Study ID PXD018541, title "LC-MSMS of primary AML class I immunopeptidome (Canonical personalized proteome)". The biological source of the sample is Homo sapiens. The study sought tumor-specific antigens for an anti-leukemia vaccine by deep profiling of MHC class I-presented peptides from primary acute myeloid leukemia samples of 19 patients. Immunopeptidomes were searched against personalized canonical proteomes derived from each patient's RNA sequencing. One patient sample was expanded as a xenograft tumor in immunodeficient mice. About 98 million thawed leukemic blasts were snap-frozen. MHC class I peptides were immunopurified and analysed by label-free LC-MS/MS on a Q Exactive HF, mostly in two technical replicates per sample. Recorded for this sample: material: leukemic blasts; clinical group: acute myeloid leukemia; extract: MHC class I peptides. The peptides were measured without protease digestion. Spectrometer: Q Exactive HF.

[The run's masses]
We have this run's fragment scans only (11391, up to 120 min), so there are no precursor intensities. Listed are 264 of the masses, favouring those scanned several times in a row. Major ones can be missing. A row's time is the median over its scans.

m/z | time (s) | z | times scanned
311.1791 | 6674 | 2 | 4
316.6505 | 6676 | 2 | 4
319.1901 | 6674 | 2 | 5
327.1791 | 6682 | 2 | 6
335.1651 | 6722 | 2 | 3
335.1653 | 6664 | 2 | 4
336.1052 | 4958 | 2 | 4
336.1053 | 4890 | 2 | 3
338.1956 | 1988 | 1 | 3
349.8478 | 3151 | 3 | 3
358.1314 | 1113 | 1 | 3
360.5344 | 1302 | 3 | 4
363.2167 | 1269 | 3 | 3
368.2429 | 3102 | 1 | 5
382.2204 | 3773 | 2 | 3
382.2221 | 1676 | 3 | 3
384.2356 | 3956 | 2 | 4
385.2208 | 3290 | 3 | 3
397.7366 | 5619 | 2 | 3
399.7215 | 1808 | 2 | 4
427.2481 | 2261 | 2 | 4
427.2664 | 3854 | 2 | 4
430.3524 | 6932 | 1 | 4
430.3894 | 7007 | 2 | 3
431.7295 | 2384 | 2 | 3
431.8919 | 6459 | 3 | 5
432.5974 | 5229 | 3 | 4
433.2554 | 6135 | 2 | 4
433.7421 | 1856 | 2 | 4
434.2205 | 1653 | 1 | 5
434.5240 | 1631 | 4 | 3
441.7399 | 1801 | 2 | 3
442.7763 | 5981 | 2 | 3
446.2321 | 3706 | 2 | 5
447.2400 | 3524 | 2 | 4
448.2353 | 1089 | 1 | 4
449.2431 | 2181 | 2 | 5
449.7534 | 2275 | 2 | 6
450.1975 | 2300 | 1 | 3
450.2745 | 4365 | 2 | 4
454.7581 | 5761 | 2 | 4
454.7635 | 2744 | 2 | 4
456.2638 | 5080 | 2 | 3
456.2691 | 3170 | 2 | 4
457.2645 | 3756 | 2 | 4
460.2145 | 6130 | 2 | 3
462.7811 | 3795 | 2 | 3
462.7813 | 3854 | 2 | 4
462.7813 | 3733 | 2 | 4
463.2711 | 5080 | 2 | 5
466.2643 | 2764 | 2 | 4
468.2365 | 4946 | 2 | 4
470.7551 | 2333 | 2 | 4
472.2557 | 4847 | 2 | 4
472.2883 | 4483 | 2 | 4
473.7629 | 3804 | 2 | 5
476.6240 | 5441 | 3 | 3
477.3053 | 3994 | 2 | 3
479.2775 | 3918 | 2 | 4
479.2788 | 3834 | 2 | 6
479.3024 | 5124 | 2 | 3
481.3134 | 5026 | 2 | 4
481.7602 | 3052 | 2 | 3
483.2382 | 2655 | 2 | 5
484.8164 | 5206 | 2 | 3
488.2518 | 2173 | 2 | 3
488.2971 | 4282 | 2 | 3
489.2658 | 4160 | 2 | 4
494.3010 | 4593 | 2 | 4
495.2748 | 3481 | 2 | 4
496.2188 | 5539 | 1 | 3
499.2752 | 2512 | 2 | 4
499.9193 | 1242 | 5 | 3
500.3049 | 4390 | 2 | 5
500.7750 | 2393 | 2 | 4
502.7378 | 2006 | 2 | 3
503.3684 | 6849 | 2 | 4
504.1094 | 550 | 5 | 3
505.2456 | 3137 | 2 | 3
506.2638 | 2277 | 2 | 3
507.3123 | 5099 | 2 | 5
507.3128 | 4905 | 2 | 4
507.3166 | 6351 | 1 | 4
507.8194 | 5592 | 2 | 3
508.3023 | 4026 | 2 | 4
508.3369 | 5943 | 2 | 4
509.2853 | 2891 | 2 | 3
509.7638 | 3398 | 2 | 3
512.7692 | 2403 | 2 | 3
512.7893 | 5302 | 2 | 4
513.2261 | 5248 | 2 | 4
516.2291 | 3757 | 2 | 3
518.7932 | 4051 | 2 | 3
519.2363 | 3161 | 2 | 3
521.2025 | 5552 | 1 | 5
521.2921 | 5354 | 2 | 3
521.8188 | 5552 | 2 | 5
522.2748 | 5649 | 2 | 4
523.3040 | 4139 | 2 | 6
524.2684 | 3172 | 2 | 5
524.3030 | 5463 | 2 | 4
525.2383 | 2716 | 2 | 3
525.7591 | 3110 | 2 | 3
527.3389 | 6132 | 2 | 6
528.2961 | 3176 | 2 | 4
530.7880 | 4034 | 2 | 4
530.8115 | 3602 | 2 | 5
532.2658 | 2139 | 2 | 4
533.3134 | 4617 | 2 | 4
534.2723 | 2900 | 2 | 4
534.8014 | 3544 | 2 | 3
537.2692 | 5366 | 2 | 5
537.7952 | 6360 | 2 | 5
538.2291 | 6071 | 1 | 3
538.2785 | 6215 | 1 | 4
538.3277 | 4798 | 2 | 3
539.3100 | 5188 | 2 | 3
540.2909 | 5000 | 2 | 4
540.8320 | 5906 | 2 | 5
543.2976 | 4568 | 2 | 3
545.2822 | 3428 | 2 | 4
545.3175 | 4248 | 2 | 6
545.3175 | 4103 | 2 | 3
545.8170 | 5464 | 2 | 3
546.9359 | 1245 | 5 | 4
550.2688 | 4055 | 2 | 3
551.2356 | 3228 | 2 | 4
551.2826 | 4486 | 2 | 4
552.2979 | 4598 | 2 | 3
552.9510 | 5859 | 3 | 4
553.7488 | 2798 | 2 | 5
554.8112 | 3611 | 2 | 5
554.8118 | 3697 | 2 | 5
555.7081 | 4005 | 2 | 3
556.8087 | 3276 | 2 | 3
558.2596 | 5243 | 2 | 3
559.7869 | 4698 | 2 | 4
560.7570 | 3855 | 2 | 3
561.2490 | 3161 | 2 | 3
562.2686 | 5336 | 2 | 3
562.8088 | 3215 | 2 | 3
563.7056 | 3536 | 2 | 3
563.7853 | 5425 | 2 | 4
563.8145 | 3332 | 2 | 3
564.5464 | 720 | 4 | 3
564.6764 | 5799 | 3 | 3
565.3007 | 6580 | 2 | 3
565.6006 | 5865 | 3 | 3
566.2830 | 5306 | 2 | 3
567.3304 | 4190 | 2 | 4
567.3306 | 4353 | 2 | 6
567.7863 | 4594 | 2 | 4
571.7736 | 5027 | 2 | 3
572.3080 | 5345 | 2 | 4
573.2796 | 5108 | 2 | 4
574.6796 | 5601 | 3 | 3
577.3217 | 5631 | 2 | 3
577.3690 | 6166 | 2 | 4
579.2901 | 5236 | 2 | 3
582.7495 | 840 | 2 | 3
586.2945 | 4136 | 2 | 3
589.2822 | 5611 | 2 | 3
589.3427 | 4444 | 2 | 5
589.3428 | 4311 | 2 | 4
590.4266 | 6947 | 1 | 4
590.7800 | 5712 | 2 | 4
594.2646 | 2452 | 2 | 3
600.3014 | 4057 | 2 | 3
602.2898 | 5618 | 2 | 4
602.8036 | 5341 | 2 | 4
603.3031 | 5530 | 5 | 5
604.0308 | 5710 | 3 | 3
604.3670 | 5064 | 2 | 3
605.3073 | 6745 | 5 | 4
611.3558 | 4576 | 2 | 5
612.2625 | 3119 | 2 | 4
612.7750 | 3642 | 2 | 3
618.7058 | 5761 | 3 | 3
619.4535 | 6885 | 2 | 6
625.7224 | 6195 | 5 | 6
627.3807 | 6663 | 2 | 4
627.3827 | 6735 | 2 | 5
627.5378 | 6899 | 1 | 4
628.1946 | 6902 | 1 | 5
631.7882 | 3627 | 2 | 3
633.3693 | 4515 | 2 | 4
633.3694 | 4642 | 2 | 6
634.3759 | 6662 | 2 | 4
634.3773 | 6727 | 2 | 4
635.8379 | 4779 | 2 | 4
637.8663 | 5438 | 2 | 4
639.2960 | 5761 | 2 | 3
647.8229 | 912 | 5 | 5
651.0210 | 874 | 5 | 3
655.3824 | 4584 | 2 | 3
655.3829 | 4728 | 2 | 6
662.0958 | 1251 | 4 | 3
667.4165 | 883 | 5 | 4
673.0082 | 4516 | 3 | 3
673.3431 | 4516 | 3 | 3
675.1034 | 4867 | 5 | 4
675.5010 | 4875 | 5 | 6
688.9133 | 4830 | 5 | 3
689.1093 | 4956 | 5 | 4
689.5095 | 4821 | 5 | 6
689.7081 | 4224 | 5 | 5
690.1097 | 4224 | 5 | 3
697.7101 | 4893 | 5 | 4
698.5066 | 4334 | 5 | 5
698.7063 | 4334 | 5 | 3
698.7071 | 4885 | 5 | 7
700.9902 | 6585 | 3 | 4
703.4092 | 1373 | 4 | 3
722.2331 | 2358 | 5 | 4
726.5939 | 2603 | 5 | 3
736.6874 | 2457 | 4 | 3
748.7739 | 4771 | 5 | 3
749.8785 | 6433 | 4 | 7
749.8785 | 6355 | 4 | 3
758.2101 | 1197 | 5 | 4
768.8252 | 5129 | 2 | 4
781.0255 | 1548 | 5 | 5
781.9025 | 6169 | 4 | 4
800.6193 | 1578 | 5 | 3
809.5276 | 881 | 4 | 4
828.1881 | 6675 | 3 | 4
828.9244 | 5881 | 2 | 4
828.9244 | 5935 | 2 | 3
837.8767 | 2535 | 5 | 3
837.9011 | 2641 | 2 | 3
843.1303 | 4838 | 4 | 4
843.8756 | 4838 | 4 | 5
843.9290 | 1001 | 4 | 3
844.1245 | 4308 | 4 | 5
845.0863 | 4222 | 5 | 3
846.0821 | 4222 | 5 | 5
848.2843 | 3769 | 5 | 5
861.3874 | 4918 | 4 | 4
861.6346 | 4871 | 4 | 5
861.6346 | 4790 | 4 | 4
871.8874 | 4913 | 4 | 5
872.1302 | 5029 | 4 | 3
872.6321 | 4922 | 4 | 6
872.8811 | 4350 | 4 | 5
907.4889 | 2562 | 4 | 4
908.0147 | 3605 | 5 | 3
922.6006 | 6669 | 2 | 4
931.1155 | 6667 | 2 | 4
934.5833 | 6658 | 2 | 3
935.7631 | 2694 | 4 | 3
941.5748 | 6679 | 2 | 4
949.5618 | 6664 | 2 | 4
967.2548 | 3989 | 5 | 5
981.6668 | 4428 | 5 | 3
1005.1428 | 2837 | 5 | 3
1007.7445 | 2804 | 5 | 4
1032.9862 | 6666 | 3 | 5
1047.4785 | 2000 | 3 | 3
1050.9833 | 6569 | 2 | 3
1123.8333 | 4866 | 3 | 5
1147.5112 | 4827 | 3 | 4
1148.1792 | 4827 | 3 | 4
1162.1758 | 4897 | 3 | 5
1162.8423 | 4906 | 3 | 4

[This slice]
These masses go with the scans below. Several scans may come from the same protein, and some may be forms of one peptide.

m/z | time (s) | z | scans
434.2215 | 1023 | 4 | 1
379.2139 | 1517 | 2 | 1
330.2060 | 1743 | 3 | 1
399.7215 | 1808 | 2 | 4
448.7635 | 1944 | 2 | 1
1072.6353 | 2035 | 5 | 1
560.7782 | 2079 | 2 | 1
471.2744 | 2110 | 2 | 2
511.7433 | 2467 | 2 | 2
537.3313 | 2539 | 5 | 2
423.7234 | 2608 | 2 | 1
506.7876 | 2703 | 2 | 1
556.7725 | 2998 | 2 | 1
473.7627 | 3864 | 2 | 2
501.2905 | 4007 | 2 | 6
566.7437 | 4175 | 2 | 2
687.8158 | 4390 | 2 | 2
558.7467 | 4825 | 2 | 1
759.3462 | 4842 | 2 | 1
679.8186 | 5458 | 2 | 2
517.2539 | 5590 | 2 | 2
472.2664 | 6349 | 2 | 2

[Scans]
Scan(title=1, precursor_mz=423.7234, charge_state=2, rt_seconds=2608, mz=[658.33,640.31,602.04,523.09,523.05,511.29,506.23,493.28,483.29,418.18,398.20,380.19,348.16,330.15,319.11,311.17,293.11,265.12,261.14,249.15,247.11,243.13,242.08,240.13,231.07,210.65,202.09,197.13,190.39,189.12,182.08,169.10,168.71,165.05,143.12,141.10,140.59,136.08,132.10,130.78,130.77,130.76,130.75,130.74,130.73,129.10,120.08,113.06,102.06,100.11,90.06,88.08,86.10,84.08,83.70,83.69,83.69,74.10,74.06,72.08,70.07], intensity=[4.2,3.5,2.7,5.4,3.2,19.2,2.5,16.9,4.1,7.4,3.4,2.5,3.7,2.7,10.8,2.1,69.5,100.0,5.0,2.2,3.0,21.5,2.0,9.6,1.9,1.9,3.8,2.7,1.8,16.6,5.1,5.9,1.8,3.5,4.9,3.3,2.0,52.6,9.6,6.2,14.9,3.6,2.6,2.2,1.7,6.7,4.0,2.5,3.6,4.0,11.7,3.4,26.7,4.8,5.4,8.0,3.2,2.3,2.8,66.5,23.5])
Call: APAASIM(ox)VA
Est. probability: 0.99
Fragment matches:
90.06  y1
189.12  y2
169.10  b2
240.13  b3
311.17  b4
398.20  b5
511.29  b6
658.33  b7
380.19  b5-18
493.28  b6-18
640.31  b7-18
141.10  a2
483.29  a6
330.15  int(SIM(ox)-18)
348.16  int(SIM(ox))
70.07  imm. P
72.08  imm. V
86.10  imm. L/I

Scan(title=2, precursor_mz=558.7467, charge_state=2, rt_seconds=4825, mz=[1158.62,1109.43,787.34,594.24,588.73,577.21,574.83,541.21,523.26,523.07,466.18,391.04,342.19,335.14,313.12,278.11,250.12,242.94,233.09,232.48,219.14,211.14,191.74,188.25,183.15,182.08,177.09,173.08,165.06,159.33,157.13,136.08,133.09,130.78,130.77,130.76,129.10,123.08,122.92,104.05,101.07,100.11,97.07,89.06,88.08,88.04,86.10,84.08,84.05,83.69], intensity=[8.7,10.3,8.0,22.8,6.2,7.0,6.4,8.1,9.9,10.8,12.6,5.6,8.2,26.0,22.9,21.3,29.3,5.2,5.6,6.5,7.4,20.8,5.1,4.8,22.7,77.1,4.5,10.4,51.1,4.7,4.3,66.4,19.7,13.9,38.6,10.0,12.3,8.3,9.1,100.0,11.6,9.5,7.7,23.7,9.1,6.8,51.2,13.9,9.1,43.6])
Call: NYGMQPLMY
Est. probability: 0.99
Fragment matches:
182.08  y1
313.12  y2
523.26  y4
278.11  b2
335.14  b3
466.18  b4
594.24  b5
577.21  b5-17
787.34  b7-17
250.12  a2
183.15  int(PL-28)
211.14  int(PL)
342.19  int(PLM)
84.05  imm. Q-17
86.10  imm. L/I
101.07  imm. Q
104.05  imm. M
136.08  imm. Y

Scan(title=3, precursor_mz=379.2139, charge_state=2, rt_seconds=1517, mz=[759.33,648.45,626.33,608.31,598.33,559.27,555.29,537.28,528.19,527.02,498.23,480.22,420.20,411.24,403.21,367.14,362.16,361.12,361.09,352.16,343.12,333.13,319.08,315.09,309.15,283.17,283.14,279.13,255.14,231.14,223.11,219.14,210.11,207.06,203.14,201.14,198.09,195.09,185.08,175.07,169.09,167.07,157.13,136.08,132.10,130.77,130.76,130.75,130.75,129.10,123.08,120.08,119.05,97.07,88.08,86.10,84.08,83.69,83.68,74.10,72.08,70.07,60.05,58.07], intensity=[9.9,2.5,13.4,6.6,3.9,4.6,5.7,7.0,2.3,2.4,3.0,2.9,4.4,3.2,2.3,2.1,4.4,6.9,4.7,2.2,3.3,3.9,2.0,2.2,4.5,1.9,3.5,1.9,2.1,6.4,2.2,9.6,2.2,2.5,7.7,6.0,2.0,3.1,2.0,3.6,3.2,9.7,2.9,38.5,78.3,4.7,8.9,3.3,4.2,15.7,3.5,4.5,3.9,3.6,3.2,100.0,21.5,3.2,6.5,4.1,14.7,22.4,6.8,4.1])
Call: KGPGAGSAL
Est. probability: 0.95
Fragment matches:
132.10  y1
203.14  y2
283.17  b3
411.24  b5
555.29  b7
626.33  b8
537.28  b7-18
608.31  b8-18
598.33  a8
283.14  int(GPGA)
60.05  imm. S
70.07  imm. P
84.08  imm. K-17
86.10  imm. L/I

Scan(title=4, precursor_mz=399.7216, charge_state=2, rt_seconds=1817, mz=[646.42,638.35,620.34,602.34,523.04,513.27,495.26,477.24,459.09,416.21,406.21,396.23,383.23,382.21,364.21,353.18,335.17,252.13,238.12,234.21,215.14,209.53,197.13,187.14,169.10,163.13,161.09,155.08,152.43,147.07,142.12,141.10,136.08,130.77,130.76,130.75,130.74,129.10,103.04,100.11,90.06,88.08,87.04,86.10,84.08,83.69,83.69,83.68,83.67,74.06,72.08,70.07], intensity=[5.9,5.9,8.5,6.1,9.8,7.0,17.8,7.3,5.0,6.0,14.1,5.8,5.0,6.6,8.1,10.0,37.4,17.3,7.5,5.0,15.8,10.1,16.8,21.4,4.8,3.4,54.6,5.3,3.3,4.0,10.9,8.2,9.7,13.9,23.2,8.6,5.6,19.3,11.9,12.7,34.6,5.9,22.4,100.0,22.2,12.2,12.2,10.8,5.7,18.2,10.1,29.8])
Call: ITAPPGTAA
Est. probability: 0.99
Fragment matches:
90.06  y1
161.09  y2
416.21  y5
513.27  y6
215.14  b2
383.23  b4
638.35  b7
495.26  y6-18
197.13  b2-18
620.34  b7-18
187.14  a2
141.10  int(AP-28)
155.08  int(PG)
169.10  int(AP)
252.13  int(PPG)
353.18  int(PPGT)
70.07  imm. P
74.06  imm. T
86.10  imm. L/I

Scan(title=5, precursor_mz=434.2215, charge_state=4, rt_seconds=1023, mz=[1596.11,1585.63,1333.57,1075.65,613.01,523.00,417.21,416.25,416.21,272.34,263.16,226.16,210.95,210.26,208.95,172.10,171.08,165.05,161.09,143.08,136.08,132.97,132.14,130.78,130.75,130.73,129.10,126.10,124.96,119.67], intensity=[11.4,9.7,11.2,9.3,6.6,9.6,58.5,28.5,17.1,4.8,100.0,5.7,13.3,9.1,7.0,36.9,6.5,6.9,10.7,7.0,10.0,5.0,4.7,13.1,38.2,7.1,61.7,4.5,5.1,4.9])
Call: KKEEEQKWKWWE
Est. probability: 0.60
Fragment matches:
129.10  b2^2

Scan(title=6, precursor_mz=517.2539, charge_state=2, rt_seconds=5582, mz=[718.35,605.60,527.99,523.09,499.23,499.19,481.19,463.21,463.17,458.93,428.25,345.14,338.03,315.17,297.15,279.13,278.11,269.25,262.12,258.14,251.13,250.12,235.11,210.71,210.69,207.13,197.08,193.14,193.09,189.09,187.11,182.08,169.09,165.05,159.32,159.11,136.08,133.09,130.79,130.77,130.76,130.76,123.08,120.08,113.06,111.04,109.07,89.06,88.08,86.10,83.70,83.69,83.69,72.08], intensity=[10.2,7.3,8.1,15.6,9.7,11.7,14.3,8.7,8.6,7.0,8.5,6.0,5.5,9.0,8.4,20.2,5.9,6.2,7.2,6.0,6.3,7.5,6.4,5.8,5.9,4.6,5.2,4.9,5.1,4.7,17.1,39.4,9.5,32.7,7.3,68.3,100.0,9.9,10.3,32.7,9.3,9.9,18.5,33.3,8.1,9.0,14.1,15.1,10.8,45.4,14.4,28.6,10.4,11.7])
Call: SVAGIFNYY
Est. probability: 0.99
Fragment matches:
182.08  y1
345.14  y2
187.11  b2
258.14  b3
315.17  b4
428.25  b5
297.15  b4-18
159.11  a2
250.12  int(NY-28)
262.12  int(FN)
278.11  int(NY)
72.08  imm. V
86.10  imm. L/I
120.08  imm. F
136.08  imm. Y

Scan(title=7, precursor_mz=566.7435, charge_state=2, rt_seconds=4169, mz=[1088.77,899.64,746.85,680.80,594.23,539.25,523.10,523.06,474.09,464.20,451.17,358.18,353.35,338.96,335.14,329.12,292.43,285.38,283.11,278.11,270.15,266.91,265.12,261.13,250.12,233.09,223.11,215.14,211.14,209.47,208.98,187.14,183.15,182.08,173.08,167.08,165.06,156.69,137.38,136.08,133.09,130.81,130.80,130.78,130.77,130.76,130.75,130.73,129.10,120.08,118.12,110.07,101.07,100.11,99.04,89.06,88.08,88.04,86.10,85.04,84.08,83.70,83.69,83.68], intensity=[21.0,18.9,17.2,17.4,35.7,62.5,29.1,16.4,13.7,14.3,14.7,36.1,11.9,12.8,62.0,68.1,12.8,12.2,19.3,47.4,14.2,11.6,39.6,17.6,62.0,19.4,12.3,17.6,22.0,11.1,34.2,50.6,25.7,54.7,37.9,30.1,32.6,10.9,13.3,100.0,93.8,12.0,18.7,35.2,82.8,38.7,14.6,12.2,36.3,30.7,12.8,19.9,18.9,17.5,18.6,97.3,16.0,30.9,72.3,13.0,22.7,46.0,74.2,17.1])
Compared with scan 2, the neutral mass is about 15.99 Da heavier. Recurring here: that scan's b2, b3, b5 and y1. Shifted by that mass: that scan's y2 to 329.12, y4 to 539.25.
Call: NYGMQPLM(ox)Y
Est. probability: 0.99
Fragment matches:
182.08  y1
329.12  y2
539.25  y4
278.11  b2
335.14  b3
594.23  b5
265.12  y2-64
250.12  a2
358.18  int(PLM(ox))
86.10  imm. L/I
101.07  imm. Q
136.08  imm. Y

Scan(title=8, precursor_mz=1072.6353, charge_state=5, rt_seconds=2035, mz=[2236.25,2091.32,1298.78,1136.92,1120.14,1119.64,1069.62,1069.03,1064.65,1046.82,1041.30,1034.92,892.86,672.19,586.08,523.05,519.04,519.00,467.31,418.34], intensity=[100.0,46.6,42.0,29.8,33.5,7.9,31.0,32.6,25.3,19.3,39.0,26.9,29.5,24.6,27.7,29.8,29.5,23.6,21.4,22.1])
Call: unassigned

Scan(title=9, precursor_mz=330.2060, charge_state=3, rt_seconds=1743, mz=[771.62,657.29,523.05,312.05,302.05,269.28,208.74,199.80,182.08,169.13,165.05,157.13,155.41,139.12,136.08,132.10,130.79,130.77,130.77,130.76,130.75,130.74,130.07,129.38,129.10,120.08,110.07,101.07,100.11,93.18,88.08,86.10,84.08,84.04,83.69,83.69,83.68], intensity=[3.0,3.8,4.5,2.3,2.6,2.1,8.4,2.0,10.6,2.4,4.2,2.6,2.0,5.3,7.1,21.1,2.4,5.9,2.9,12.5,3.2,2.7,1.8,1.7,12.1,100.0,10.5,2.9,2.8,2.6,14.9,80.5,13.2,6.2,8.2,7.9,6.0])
Call: no confident match

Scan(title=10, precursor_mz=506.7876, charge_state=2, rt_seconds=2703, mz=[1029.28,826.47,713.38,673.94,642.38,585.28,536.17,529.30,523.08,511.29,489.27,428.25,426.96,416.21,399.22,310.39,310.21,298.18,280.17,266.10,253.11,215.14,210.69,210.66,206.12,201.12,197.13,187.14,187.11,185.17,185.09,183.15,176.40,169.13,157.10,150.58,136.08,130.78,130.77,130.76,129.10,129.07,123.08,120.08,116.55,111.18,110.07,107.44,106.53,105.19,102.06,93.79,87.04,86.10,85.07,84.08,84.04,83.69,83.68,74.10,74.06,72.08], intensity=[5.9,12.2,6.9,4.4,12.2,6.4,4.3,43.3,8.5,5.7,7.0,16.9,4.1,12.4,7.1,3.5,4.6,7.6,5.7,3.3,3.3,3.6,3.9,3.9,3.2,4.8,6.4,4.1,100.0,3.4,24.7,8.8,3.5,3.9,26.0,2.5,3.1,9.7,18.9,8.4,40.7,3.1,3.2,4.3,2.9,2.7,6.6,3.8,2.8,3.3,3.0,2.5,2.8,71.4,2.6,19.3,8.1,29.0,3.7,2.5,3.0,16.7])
Call: SPITGEKIPA
Est. probability: 0.99
Fragment matches:
187.11  y2
185.09  b2
298.18  b3
399.22  b4
585.28  b6
713.38  b7
826.47  b8
280.17  b3-18
157.10  a2
187.14  int(IT-28)
197.13  int(IT-18)
215.14  int(IT)
416.21  int(TGEK)
428.25  int(GEKI)
74.06  imm. T
84.04  imm. E-18
84.08  imm. K-17
86.10  imm. L/I
102.06  imm. E

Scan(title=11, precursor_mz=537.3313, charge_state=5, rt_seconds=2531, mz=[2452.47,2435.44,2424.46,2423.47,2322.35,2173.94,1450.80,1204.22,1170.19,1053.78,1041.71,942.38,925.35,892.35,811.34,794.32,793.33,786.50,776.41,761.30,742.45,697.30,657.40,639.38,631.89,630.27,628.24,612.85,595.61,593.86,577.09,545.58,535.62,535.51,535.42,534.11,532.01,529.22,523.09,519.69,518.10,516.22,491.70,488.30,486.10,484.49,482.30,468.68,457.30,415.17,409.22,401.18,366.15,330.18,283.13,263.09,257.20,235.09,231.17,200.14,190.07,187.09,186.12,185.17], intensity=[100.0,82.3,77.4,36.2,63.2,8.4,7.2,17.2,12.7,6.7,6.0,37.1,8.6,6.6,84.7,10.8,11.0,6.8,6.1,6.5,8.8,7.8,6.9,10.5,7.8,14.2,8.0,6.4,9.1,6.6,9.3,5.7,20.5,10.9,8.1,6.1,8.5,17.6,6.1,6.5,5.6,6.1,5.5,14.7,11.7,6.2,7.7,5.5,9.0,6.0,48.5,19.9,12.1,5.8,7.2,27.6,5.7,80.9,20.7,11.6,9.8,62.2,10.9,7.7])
Call: SGGKAKKKKWSKGKVRDKLNNLVL
Est. probability: 0.90
Fragment matches:
231.17  y2
330.18  b4
657.40  b7
457.30  b9^2
593.86  b11^2
742.45  b20^3
1170.19  b21^2
2452.47  b22
2322.35  b21-17
2435.44  b22-17
2424.46  a22

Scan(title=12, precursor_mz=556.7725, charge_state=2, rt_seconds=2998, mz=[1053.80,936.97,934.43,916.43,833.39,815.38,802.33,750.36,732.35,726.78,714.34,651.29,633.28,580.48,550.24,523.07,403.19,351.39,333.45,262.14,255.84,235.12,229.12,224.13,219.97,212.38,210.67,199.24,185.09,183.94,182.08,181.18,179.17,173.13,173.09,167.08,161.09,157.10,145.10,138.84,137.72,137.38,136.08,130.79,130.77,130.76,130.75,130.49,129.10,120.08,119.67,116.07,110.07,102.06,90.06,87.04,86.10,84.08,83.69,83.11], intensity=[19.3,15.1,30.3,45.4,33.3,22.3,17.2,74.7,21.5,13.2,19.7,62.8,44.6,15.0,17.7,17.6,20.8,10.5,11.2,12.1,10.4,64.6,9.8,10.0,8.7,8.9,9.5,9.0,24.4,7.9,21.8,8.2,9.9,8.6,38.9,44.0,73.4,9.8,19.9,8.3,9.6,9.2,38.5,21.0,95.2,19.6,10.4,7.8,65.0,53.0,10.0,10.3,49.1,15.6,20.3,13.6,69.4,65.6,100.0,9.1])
Call: HPWETVTTAA
Est. probability: 0.99
Fragment matches:
90.06  y1
161.09  y2
262.14  y3
235.12  b2
550.24  b4
651.29  b5
750.36  b6
403.19  b3-18
633.28  b5-18
732.35  b6-18
833.39  b7-18
934.43  b8-18
102.06  imm. E
110.07  imm. H

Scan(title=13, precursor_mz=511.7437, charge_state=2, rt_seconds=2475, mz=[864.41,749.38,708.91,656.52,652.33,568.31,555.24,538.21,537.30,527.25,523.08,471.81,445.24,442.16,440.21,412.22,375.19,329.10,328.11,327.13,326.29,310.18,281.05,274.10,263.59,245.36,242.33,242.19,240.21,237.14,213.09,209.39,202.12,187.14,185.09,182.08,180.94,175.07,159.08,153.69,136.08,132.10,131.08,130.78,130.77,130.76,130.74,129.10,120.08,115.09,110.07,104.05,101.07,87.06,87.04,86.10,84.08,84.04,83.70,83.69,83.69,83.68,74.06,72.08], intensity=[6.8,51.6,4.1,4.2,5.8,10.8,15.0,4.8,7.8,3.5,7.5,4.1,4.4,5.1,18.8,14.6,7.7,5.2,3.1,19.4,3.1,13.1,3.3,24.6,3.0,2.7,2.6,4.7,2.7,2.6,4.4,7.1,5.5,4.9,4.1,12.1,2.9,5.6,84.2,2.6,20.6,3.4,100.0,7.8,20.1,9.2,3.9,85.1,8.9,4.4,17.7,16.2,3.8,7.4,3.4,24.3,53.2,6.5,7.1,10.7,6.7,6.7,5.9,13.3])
Call: SADPDNLKY
Est. probability: 0.99
Fragment matches:
182.08  y1
310.18  y2
537.30  y4
652.33  y5
749.38  y6
375.19  y6^2
864.41  y7
159.08  b2
274.10  b3
131.08  a2
185.09  int(DP-28)
213.09  int(DP)
242.19  int(LK)
327.13  int(PDN)
328.11  int(DPD)
440.21  int(PDNL)
442.16  int(DPDN)
568.31  int(PDNLK)
84.08  imm. K-17
86.10  imm. L/I
87.06  imm. N
136.08  imm. Y

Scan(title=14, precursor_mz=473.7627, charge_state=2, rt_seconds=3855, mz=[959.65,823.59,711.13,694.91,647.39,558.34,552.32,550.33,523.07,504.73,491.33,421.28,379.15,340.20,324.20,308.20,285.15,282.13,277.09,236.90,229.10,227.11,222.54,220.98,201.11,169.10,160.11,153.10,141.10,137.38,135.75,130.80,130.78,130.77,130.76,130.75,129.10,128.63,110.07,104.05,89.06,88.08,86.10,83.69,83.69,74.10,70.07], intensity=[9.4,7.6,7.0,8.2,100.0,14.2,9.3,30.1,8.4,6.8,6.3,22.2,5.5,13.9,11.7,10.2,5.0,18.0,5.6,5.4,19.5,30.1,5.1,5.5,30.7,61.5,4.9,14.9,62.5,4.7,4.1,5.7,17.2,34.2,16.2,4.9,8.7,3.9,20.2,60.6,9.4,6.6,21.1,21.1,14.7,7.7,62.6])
Call: APMPPIIHA
Est. probability: 0.99
Fragment matches:
227.11  y2
340.20  y3
550.33  y5
647.39  y6
324.20  y6^2
169.10  b2
282.13  b3-18
141.10  a2
201.11  int(PM-28)
229.10  int(PM)
308.20  int(PPI)
421.28  int(PPII)
558.34  int(PPIIH)
70.07  imm. P
86.10  imm. L/I
104.05  imm. M
110.07  imm. H

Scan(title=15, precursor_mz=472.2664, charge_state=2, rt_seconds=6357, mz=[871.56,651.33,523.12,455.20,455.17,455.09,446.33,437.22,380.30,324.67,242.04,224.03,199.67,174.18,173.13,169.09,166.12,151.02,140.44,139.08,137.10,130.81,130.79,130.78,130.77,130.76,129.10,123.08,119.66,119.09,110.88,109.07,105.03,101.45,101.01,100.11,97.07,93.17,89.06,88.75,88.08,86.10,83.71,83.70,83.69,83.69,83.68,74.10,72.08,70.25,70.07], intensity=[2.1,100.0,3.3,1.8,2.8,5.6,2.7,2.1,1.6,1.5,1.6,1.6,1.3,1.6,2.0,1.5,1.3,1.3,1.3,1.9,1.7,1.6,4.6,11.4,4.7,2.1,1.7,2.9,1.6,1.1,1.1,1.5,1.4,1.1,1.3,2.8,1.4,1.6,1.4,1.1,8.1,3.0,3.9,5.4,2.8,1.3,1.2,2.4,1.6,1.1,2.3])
Call: unassigned

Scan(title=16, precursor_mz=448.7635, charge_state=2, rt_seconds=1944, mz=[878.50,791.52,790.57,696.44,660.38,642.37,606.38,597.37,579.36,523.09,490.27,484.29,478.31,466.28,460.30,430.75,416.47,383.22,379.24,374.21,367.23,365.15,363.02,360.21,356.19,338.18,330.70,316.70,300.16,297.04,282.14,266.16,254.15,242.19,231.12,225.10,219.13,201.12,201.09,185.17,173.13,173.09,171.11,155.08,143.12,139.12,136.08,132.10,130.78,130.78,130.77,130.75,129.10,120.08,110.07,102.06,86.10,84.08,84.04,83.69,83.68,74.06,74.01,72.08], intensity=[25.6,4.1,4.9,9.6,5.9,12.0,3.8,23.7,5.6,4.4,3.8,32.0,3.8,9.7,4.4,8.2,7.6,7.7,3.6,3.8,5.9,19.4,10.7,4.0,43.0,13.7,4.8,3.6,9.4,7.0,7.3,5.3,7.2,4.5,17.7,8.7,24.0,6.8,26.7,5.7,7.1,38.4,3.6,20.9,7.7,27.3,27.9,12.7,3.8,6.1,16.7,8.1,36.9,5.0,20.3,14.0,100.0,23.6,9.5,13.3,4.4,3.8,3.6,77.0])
Call: EAVIKHSL
Est. probability: 0.99
Fragment matches:
132.10  y1
219.13  y2
356.19  y3
484.29  y4
597.37  y5
696.44  y6
201.09  b2
300.16  b3
383.22  b7^2
201.12  y2-18
338.18  y3-18
466.28  y4-18
579.36  y5-18
282.14  b3-18
660.38  b6-18
330.70  b6-18^2
374.21  b7-18^2
102.06  a1
173.09  a2
143.12  int(AV-28)
171.11  int(AV)
225.10  int(HS)
242.19  int(IK)
266.16  int(KH)
379.24  int(IKH)
478.31  int(VIKH)
72.08  imm. V
84.04  imm. E-18
84.08  imm. K-17
86.10  imm. L/I
110.07  imm. H

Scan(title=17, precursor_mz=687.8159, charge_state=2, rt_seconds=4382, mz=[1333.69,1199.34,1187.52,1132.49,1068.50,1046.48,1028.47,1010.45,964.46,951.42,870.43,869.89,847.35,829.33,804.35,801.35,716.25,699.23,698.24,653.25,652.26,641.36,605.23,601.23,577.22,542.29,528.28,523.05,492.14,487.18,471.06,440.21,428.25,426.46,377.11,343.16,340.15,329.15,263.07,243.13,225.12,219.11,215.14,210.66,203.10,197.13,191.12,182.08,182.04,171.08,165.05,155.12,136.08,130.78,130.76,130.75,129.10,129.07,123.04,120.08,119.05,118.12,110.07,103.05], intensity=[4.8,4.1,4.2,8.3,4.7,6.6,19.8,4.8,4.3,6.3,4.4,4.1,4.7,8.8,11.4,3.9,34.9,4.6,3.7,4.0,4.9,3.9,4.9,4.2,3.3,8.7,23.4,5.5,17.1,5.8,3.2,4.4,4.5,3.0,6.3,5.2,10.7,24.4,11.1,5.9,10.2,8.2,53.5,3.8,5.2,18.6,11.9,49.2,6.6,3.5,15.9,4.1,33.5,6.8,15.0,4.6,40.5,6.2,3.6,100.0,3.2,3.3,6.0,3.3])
Call: EIDM(ox)NDIKAFY
Est. probability: 0.99
Fragment matches:
182.08  y1
329.15  y2
528.28  y4
641.36  y5
870.43  y7
1132.49  y9
243.13  b2
847.35  b7
1046.48  b9
1068.50  y9-64
225.12  b2-18
340.15  b3-18
487.18  b4-18
601.23  b5-18
716.25  b6-18
829.33  b7-18
1028.47  b9-18
215.14  a2
191.12  int(AF-28)
219.11  int(AF)
263.07  int(DM(ox))
343.16  int(NDI)
377.11  int(DM(ox)N)
428.25  int(DIKA)
492.14  int(DM(ox)ND)
120.08  imm. F
136.08  imm. Y

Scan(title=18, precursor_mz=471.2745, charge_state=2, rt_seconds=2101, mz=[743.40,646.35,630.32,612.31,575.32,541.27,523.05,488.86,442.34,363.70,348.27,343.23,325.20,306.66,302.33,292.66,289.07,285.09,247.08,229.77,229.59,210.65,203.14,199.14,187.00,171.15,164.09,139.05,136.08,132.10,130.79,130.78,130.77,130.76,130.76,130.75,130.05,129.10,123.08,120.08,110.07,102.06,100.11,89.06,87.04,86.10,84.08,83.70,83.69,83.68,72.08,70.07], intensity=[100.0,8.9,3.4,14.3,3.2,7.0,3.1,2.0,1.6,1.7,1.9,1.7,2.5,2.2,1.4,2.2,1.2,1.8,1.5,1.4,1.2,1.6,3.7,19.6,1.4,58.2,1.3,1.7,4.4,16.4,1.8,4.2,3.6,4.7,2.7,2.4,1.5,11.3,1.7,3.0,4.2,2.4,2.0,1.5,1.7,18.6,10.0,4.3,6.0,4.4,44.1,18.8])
Call: VVPARSEAL
Est. probability: 0.99
Fragment matches:
132.10  y1
203.14  y2
575.32  y5
646.35  y6
743.40  y7
199.14  b2
171.15  a2
325.20  int(PAR)
541.27  int(PARSE)
612.31  int(PARSEA)
70.07  imm. P
72.08  imm. V
86.10  imm. L/I
102.06  imm. E

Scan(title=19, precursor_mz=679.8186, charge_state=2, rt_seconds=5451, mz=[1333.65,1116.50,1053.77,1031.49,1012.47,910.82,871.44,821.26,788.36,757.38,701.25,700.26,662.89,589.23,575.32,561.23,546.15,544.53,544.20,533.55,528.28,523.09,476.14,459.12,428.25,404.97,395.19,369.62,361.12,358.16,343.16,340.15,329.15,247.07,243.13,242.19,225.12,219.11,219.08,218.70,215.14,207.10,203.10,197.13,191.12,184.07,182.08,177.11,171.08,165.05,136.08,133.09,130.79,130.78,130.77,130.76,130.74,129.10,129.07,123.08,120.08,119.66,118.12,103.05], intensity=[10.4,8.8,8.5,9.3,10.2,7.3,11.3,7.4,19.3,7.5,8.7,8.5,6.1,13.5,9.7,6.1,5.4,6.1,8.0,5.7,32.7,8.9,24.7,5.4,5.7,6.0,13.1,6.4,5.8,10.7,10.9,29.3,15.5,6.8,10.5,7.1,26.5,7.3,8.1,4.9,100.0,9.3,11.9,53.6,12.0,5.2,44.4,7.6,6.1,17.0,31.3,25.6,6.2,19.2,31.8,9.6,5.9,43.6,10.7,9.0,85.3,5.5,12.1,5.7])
Relative to scan 17, this peptide measures about 15.99 Da lighter. Recurring here: that scan's b2, y1, y2 and y4. Shifted by that mass: that scan's y9 to 1116.50.
Call: EIDMNDIKAFY
Est. probability: 0.99
Fragment matches:
182.08  y1
329.15  y2
528.28  y4
1116.50  y9
243.13  b2
358.16  b3
225.12  b2-18
340.15  b3-18
700.26  b6-18
701.25  b6-17
1012.47  b9-18
215.14  a2
191.12  int(AF-28)
219.08  int(DM-28)
219.11  int(AF)
242.19  int(IK)
247.07  int(DM)
343.16  int(NDI)
361.12  int(DMN)
428.25  int(DIKA)
476.14  int(DMND)
120.08  imm. F
136.08  imm. Y

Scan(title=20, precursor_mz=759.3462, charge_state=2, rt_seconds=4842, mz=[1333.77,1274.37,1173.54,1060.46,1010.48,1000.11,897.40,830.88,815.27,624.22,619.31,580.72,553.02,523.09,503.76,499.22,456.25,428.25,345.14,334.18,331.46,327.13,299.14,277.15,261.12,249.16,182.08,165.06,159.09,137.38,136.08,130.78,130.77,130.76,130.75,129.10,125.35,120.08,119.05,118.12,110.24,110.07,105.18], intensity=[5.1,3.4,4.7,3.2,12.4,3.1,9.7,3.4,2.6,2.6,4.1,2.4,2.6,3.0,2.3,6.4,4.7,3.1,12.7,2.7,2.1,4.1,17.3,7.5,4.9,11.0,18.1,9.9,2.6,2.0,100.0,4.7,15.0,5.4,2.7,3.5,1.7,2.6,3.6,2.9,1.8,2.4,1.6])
Call: LYYDPSTGIYYY
Est. probability: 0.90
Fragment matches:
182.08  y1
345.14  y2
277.15  b2
897.40  b8
1010.48  b9
1173.54  b10
327.13  y2-18
1060.46  y9-18
249.16  a2
334.18  int(GIY)
456.25  int(PSTGI)
619.31  int(PSTGIY)
136.08  imm. Y

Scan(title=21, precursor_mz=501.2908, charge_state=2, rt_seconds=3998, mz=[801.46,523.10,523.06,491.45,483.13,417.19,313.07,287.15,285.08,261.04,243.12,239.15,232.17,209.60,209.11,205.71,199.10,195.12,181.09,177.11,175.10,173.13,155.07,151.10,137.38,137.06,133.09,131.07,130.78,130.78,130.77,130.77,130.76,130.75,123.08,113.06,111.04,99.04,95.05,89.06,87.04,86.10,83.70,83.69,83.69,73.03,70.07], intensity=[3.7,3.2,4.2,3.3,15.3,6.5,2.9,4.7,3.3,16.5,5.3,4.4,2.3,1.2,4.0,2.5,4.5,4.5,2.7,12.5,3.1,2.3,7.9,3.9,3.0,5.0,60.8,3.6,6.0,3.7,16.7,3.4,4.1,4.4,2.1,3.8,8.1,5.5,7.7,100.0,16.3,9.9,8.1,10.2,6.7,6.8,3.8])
Call: none found

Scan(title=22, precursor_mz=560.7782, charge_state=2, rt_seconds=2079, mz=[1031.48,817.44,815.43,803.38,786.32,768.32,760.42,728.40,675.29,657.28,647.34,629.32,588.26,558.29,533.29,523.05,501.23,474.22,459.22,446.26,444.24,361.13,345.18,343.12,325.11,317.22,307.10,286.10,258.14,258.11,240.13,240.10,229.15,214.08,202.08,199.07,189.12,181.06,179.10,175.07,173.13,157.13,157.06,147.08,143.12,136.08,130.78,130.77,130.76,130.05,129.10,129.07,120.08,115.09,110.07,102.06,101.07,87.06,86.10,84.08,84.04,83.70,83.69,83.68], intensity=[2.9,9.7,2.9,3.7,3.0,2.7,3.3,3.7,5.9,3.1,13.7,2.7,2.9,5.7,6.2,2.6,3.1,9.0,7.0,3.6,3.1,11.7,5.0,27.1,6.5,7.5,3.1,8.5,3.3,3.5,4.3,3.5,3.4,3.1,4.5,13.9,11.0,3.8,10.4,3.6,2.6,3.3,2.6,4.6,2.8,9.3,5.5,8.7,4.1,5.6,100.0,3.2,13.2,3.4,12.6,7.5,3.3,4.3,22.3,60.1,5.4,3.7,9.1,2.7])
Call: (ac)-SSSGLNSEKVA
Est. probability: 0.99
Fragment matches:
189.12  y2
317.22  y3
446.26  y4
533.29  y5
647.34  y6
760.42  y7
817.44  y8
130.05  b1
361.13  b4
474.22  b5
588.26  b6
675.29  b7
258.14  y5-18^2
629.32  y6-18
199.07  b2-18
286.10  b3-18
343.12  b4-18
657.28  b7-18
786.32  b8-18
102.06  a1
345.18  int(SEK)
444.24  int(SEKV)
459.22  int(NSEK)
84.04  imm. E-18
84.08  imm. K-17
86.10  imm. L/I
87.06  imm. N

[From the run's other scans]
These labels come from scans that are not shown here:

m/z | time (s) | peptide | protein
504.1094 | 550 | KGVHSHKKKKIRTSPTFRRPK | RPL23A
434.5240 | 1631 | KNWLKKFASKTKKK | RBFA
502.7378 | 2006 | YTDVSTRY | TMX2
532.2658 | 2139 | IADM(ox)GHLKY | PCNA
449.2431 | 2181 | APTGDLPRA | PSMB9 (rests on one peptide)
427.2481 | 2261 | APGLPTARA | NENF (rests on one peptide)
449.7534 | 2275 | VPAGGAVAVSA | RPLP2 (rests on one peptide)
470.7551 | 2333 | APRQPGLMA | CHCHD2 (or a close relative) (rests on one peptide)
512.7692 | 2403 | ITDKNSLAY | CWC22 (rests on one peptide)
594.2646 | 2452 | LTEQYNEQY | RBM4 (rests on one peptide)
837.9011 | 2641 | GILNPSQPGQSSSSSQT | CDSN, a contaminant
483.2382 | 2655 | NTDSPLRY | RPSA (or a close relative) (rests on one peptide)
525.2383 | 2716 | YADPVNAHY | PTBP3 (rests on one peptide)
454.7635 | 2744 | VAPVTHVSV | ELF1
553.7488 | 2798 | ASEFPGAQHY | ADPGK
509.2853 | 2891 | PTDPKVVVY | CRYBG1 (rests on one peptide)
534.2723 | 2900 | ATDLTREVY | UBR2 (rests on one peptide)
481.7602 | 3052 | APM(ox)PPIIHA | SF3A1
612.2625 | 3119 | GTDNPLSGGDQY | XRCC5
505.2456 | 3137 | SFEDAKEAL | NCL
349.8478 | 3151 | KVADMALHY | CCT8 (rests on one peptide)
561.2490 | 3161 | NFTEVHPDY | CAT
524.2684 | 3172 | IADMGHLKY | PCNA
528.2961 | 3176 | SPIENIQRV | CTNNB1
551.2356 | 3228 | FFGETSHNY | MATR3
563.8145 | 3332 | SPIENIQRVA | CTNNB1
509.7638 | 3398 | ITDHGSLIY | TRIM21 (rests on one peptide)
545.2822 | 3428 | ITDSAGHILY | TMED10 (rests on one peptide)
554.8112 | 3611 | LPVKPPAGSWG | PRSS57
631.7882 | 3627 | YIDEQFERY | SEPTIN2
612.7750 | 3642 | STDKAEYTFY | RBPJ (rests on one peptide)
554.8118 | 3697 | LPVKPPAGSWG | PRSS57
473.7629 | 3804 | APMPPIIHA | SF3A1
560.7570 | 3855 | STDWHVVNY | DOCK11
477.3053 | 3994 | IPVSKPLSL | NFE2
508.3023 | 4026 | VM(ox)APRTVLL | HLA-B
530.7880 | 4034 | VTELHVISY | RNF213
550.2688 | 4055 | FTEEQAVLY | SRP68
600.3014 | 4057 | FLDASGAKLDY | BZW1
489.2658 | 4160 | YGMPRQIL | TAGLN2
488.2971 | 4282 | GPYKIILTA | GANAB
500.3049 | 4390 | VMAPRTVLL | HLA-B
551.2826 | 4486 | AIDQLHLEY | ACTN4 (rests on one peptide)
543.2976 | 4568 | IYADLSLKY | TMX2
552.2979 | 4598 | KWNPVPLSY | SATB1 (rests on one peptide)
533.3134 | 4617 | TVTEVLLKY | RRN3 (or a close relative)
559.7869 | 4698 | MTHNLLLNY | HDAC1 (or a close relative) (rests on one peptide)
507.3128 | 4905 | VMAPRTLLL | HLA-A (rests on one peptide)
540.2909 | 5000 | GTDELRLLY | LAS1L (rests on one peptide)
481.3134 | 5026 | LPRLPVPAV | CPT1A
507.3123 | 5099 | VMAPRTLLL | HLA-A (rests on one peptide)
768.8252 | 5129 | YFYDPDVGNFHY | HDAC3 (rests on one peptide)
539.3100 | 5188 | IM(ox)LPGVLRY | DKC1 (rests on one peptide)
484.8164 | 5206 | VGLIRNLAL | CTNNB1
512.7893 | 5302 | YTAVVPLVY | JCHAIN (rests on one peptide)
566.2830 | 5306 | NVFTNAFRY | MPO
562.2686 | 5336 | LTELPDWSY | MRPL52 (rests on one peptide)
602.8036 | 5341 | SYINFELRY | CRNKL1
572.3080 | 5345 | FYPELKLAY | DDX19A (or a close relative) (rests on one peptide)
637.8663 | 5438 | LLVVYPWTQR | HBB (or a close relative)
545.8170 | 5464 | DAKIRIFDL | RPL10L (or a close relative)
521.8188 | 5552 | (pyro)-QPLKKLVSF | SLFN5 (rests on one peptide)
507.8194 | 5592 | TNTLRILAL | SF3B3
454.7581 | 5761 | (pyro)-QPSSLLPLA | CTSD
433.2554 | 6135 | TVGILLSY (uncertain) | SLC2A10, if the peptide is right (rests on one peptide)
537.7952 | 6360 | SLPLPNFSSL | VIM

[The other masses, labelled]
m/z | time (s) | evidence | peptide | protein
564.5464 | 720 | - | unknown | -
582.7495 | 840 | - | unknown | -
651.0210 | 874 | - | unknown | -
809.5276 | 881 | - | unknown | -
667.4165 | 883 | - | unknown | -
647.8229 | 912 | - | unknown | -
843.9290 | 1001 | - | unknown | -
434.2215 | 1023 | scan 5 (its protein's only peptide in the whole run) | KKEEEQKWKWWE (uncertain) | TOP1, if the peptide is right (rests on one peptide)
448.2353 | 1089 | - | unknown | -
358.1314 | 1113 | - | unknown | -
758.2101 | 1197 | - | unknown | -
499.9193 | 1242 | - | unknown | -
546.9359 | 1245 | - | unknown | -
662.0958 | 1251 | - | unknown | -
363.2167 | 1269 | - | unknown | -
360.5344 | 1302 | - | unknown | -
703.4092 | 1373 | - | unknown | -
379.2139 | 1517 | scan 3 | KGPGAGSAL | AP2A1
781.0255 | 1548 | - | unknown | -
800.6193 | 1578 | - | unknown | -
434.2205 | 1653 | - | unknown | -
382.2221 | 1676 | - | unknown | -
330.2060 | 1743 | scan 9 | unknown | -
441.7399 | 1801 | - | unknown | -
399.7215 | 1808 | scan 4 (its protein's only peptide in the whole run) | ITAPPGTAA | DMAC1 (rests on one peptide)
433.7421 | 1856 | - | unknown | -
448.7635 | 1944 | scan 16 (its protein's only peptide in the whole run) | EAVIKHSL | PUM3 (rests on one peptide)
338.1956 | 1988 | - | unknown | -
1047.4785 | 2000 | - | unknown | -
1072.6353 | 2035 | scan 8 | unknown | -
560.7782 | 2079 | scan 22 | (ac)-SSSGLNSEKVA | BLMH
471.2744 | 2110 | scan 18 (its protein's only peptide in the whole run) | VVPARSEAL | DIDO1 (rests on one peptide)
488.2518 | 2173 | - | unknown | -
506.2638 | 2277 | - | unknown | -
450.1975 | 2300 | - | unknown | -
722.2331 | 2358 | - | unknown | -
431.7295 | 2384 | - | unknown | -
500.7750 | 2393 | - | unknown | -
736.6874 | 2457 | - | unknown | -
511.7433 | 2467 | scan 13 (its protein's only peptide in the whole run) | SADPDNLKY | SMG1 (rests on one peptide)
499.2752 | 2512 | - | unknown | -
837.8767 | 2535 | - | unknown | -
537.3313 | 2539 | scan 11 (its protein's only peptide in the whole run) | SGGKAKKKKWSKGKVRDKLNNLVL | RPS25 (rests on one peptide)
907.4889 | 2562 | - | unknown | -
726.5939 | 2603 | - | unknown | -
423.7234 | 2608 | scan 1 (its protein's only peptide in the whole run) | APAASIM(ox)VA | PLPPR3 (rests on one peptide)
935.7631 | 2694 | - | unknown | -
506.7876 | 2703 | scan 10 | SPITGEKIPA | SF3A1
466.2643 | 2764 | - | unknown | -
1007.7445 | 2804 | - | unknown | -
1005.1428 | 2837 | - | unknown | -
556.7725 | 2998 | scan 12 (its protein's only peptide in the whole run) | HPWETVTTAA | PRELID3B (rests on one peptide)
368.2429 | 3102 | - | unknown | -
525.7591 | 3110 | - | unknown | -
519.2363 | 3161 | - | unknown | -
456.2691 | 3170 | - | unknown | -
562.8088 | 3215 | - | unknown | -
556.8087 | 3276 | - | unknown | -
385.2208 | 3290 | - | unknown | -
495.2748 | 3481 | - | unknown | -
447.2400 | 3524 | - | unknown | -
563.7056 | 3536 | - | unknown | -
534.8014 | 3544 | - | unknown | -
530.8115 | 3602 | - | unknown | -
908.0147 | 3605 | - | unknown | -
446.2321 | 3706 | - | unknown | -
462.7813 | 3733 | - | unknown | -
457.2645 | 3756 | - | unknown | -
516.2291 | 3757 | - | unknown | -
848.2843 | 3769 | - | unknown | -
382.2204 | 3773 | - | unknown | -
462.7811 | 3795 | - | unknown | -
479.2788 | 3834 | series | probably a PEG-type polymer or detergent, in a series 44.026 Da apart in neutral mass | -
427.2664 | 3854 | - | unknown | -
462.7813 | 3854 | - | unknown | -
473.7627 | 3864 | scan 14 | APMPPIIHA | SF3A1
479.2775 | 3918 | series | probably a PEG-type polymer or detergent, in a series 44.026 Da apart in neutral mass | -
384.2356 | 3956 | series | probably a PEG-type polymer or detergent, in a series 44.026 Da apart in neutral mass | -
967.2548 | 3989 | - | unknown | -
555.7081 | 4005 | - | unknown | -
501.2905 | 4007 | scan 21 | unknown | -
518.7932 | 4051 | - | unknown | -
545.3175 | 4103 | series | probably a PEG-type polymer or detergent, in a series 44.026 Da apart in neutral mass | -
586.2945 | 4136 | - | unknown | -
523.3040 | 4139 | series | probably a PEG-type polymer or detergent, in a series 44.026 Da apart in neutral mass | -
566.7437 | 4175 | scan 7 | NYGMQPLM(ox)Y | AGTPBP1
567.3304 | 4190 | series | probably a PEG-type polymer or detergent, in a series 44.026 Da apart in neutral mass | -
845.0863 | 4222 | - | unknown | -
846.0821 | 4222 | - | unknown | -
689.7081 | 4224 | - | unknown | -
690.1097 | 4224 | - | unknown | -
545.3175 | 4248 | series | probably a PEG-type polymer or detergent, in a series 44.026 Da apart in neutral mass | -
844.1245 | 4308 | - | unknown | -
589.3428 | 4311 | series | probably a PEG-type polymer or detergent, in a series 44.026 Da apart in neutral mass | -
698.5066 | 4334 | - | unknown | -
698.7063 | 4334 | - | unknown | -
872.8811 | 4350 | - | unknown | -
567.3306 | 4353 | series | probably a PEG-type polymer or detergent, in a series 44.026 Da apart in neutral mass | -
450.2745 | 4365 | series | probably a PEG-type polymer or detergent, in a series 44.026 Da apart in neutral mass | -
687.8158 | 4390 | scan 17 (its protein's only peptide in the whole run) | EIDM(ox)NDIKAFY | ANXA1 (rests on one peptide)
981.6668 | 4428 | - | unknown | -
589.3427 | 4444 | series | probably a PEG-type polymer or detergent, in a series 44.026 Da apart in neutral mass | -
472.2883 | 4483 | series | probably a PEG-type polymer or detergent, in a series 44.026 Da apart in neutral mass | -
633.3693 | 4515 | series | probably a PEG-type polymer or detergent, in a series 44.026 Da apart in neutral mass | -
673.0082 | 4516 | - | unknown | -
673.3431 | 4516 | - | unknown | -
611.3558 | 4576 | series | probably a PEG-type polymer or detergent, in a series 44.026 Da apart in neutral mass | -
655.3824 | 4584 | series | probably a PEG-type polymer or detergent, in a series 44.026 Da apart in neutral mass | -
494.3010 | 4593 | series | probably a PEG-type polymer or detergent, in a series 44.026 Da apart in neutral mass | -
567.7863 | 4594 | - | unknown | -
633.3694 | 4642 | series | probably a PEG-type polymer or detergent, in a series 44.026 Da apart in neutral mass | -
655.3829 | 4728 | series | probably a PEG-type polymer or detergent, in a series 44.026 Da apart in neutral mass | -
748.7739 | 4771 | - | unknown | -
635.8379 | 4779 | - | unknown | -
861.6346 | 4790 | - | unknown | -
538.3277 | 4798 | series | probably a PEG-type polymer or detergent, in a series 44.026 Da apart in neutral mass | -
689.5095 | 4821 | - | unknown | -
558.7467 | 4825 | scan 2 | NYGMQPLMY | AGTPBP1
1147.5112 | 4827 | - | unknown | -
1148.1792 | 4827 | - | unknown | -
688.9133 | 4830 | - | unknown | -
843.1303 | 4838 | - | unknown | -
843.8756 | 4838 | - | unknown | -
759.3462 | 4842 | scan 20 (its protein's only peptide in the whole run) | LYYDPSTGIYYY | AGGF1 (rests on one peptide)
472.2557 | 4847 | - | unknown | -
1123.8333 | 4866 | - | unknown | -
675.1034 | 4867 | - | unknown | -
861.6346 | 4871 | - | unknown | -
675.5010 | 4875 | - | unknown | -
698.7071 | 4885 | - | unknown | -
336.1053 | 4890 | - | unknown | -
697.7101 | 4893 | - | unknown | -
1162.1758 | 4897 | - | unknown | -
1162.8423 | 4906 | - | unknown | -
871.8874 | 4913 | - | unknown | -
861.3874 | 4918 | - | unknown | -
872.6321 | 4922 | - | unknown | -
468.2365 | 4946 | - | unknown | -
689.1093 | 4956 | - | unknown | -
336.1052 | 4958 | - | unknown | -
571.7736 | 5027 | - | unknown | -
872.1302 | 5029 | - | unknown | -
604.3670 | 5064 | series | probably a PEG-type polymer or detergent, in a series 44.026 Da apart in neutral mass | -
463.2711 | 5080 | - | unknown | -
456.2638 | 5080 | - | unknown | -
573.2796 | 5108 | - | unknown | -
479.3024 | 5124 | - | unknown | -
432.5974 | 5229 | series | probably a PEG-type polymer or detergent, in a series 44.026 Da apart in neutral mass | -
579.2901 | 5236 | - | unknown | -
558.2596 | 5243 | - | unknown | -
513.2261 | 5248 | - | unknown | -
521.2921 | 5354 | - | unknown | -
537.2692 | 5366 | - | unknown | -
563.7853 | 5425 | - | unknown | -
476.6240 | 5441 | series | probably a PEG-type polymer or detergent, in a series 44.026 Da apart in neutral mass | -
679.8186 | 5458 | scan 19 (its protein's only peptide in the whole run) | EIDMNDIKAFY | ANXA1 (rests on one peptide)
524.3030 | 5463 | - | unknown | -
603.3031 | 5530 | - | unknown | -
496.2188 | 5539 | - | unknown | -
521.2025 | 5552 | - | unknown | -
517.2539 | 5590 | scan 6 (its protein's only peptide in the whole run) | SVAGIFNYY | ALOX5AP (rests on one peptide)
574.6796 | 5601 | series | probably a PEG-type polymer or detergent, in a series 44.026 Da apart in neutral mass | -
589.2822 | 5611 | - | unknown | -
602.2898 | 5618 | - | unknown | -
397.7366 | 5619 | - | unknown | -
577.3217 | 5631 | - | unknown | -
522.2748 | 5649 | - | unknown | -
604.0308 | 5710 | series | probably a PEG-type polymer or detergent, in a series 44.026 Da apart in neutral mass | -
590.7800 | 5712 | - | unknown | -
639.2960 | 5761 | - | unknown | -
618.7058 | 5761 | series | probably a PEG-type polymer or detergent, in a series 44.026 Da apart in neutral mass | -
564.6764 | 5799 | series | probably a PEG-type polymer or detergent, in a series 44.026 Da apart in neutral mass | -
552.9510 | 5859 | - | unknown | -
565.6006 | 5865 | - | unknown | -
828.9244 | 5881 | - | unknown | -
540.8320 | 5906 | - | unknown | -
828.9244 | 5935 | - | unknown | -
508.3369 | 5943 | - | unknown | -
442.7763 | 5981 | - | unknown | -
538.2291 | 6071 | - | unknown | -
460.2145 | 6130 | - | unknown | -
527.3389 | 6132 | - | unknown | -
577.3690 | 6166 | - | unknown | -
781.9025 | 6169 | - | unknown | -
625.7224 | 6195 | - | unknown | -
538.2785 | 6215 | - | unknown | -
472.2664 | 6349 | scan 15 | unknown | -
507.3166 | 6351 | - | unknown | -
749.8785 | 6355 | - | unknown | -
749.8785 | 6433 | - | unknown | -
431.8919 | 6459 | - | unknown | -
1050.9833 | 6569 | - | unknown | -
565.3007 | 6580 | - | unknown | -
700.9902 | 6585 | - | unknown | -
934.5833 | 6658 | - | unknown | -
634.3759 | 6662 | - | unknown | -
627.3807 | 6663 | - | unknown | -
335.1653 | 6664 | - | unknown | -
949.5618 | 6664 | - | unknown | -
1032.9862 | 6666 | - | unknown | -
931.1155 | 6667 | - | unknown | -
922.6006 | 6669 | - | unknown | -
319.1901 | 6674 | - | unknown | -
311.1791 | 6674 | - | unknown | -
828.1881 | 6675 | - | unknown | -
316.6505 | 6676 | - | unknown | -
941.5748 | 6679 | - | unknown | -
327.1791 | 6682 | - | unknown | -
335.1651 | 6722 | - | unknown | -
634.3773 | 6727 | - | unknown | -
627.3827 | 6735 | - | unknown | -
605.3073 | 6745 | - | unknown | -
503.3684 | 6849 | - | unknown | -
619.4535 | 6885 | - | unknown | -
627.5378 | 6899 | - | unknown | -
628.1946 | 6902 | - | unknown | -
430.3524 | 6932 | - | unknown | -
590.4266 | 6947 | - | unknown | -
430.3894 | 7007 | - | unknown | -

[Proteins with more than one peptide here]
- Scans 10 and 14: 2 peptides of Splicing factor 3A subunit 1 (SF3A1, Q15459). These scans cover residues 413-422 and 615-623 of its 793 residues.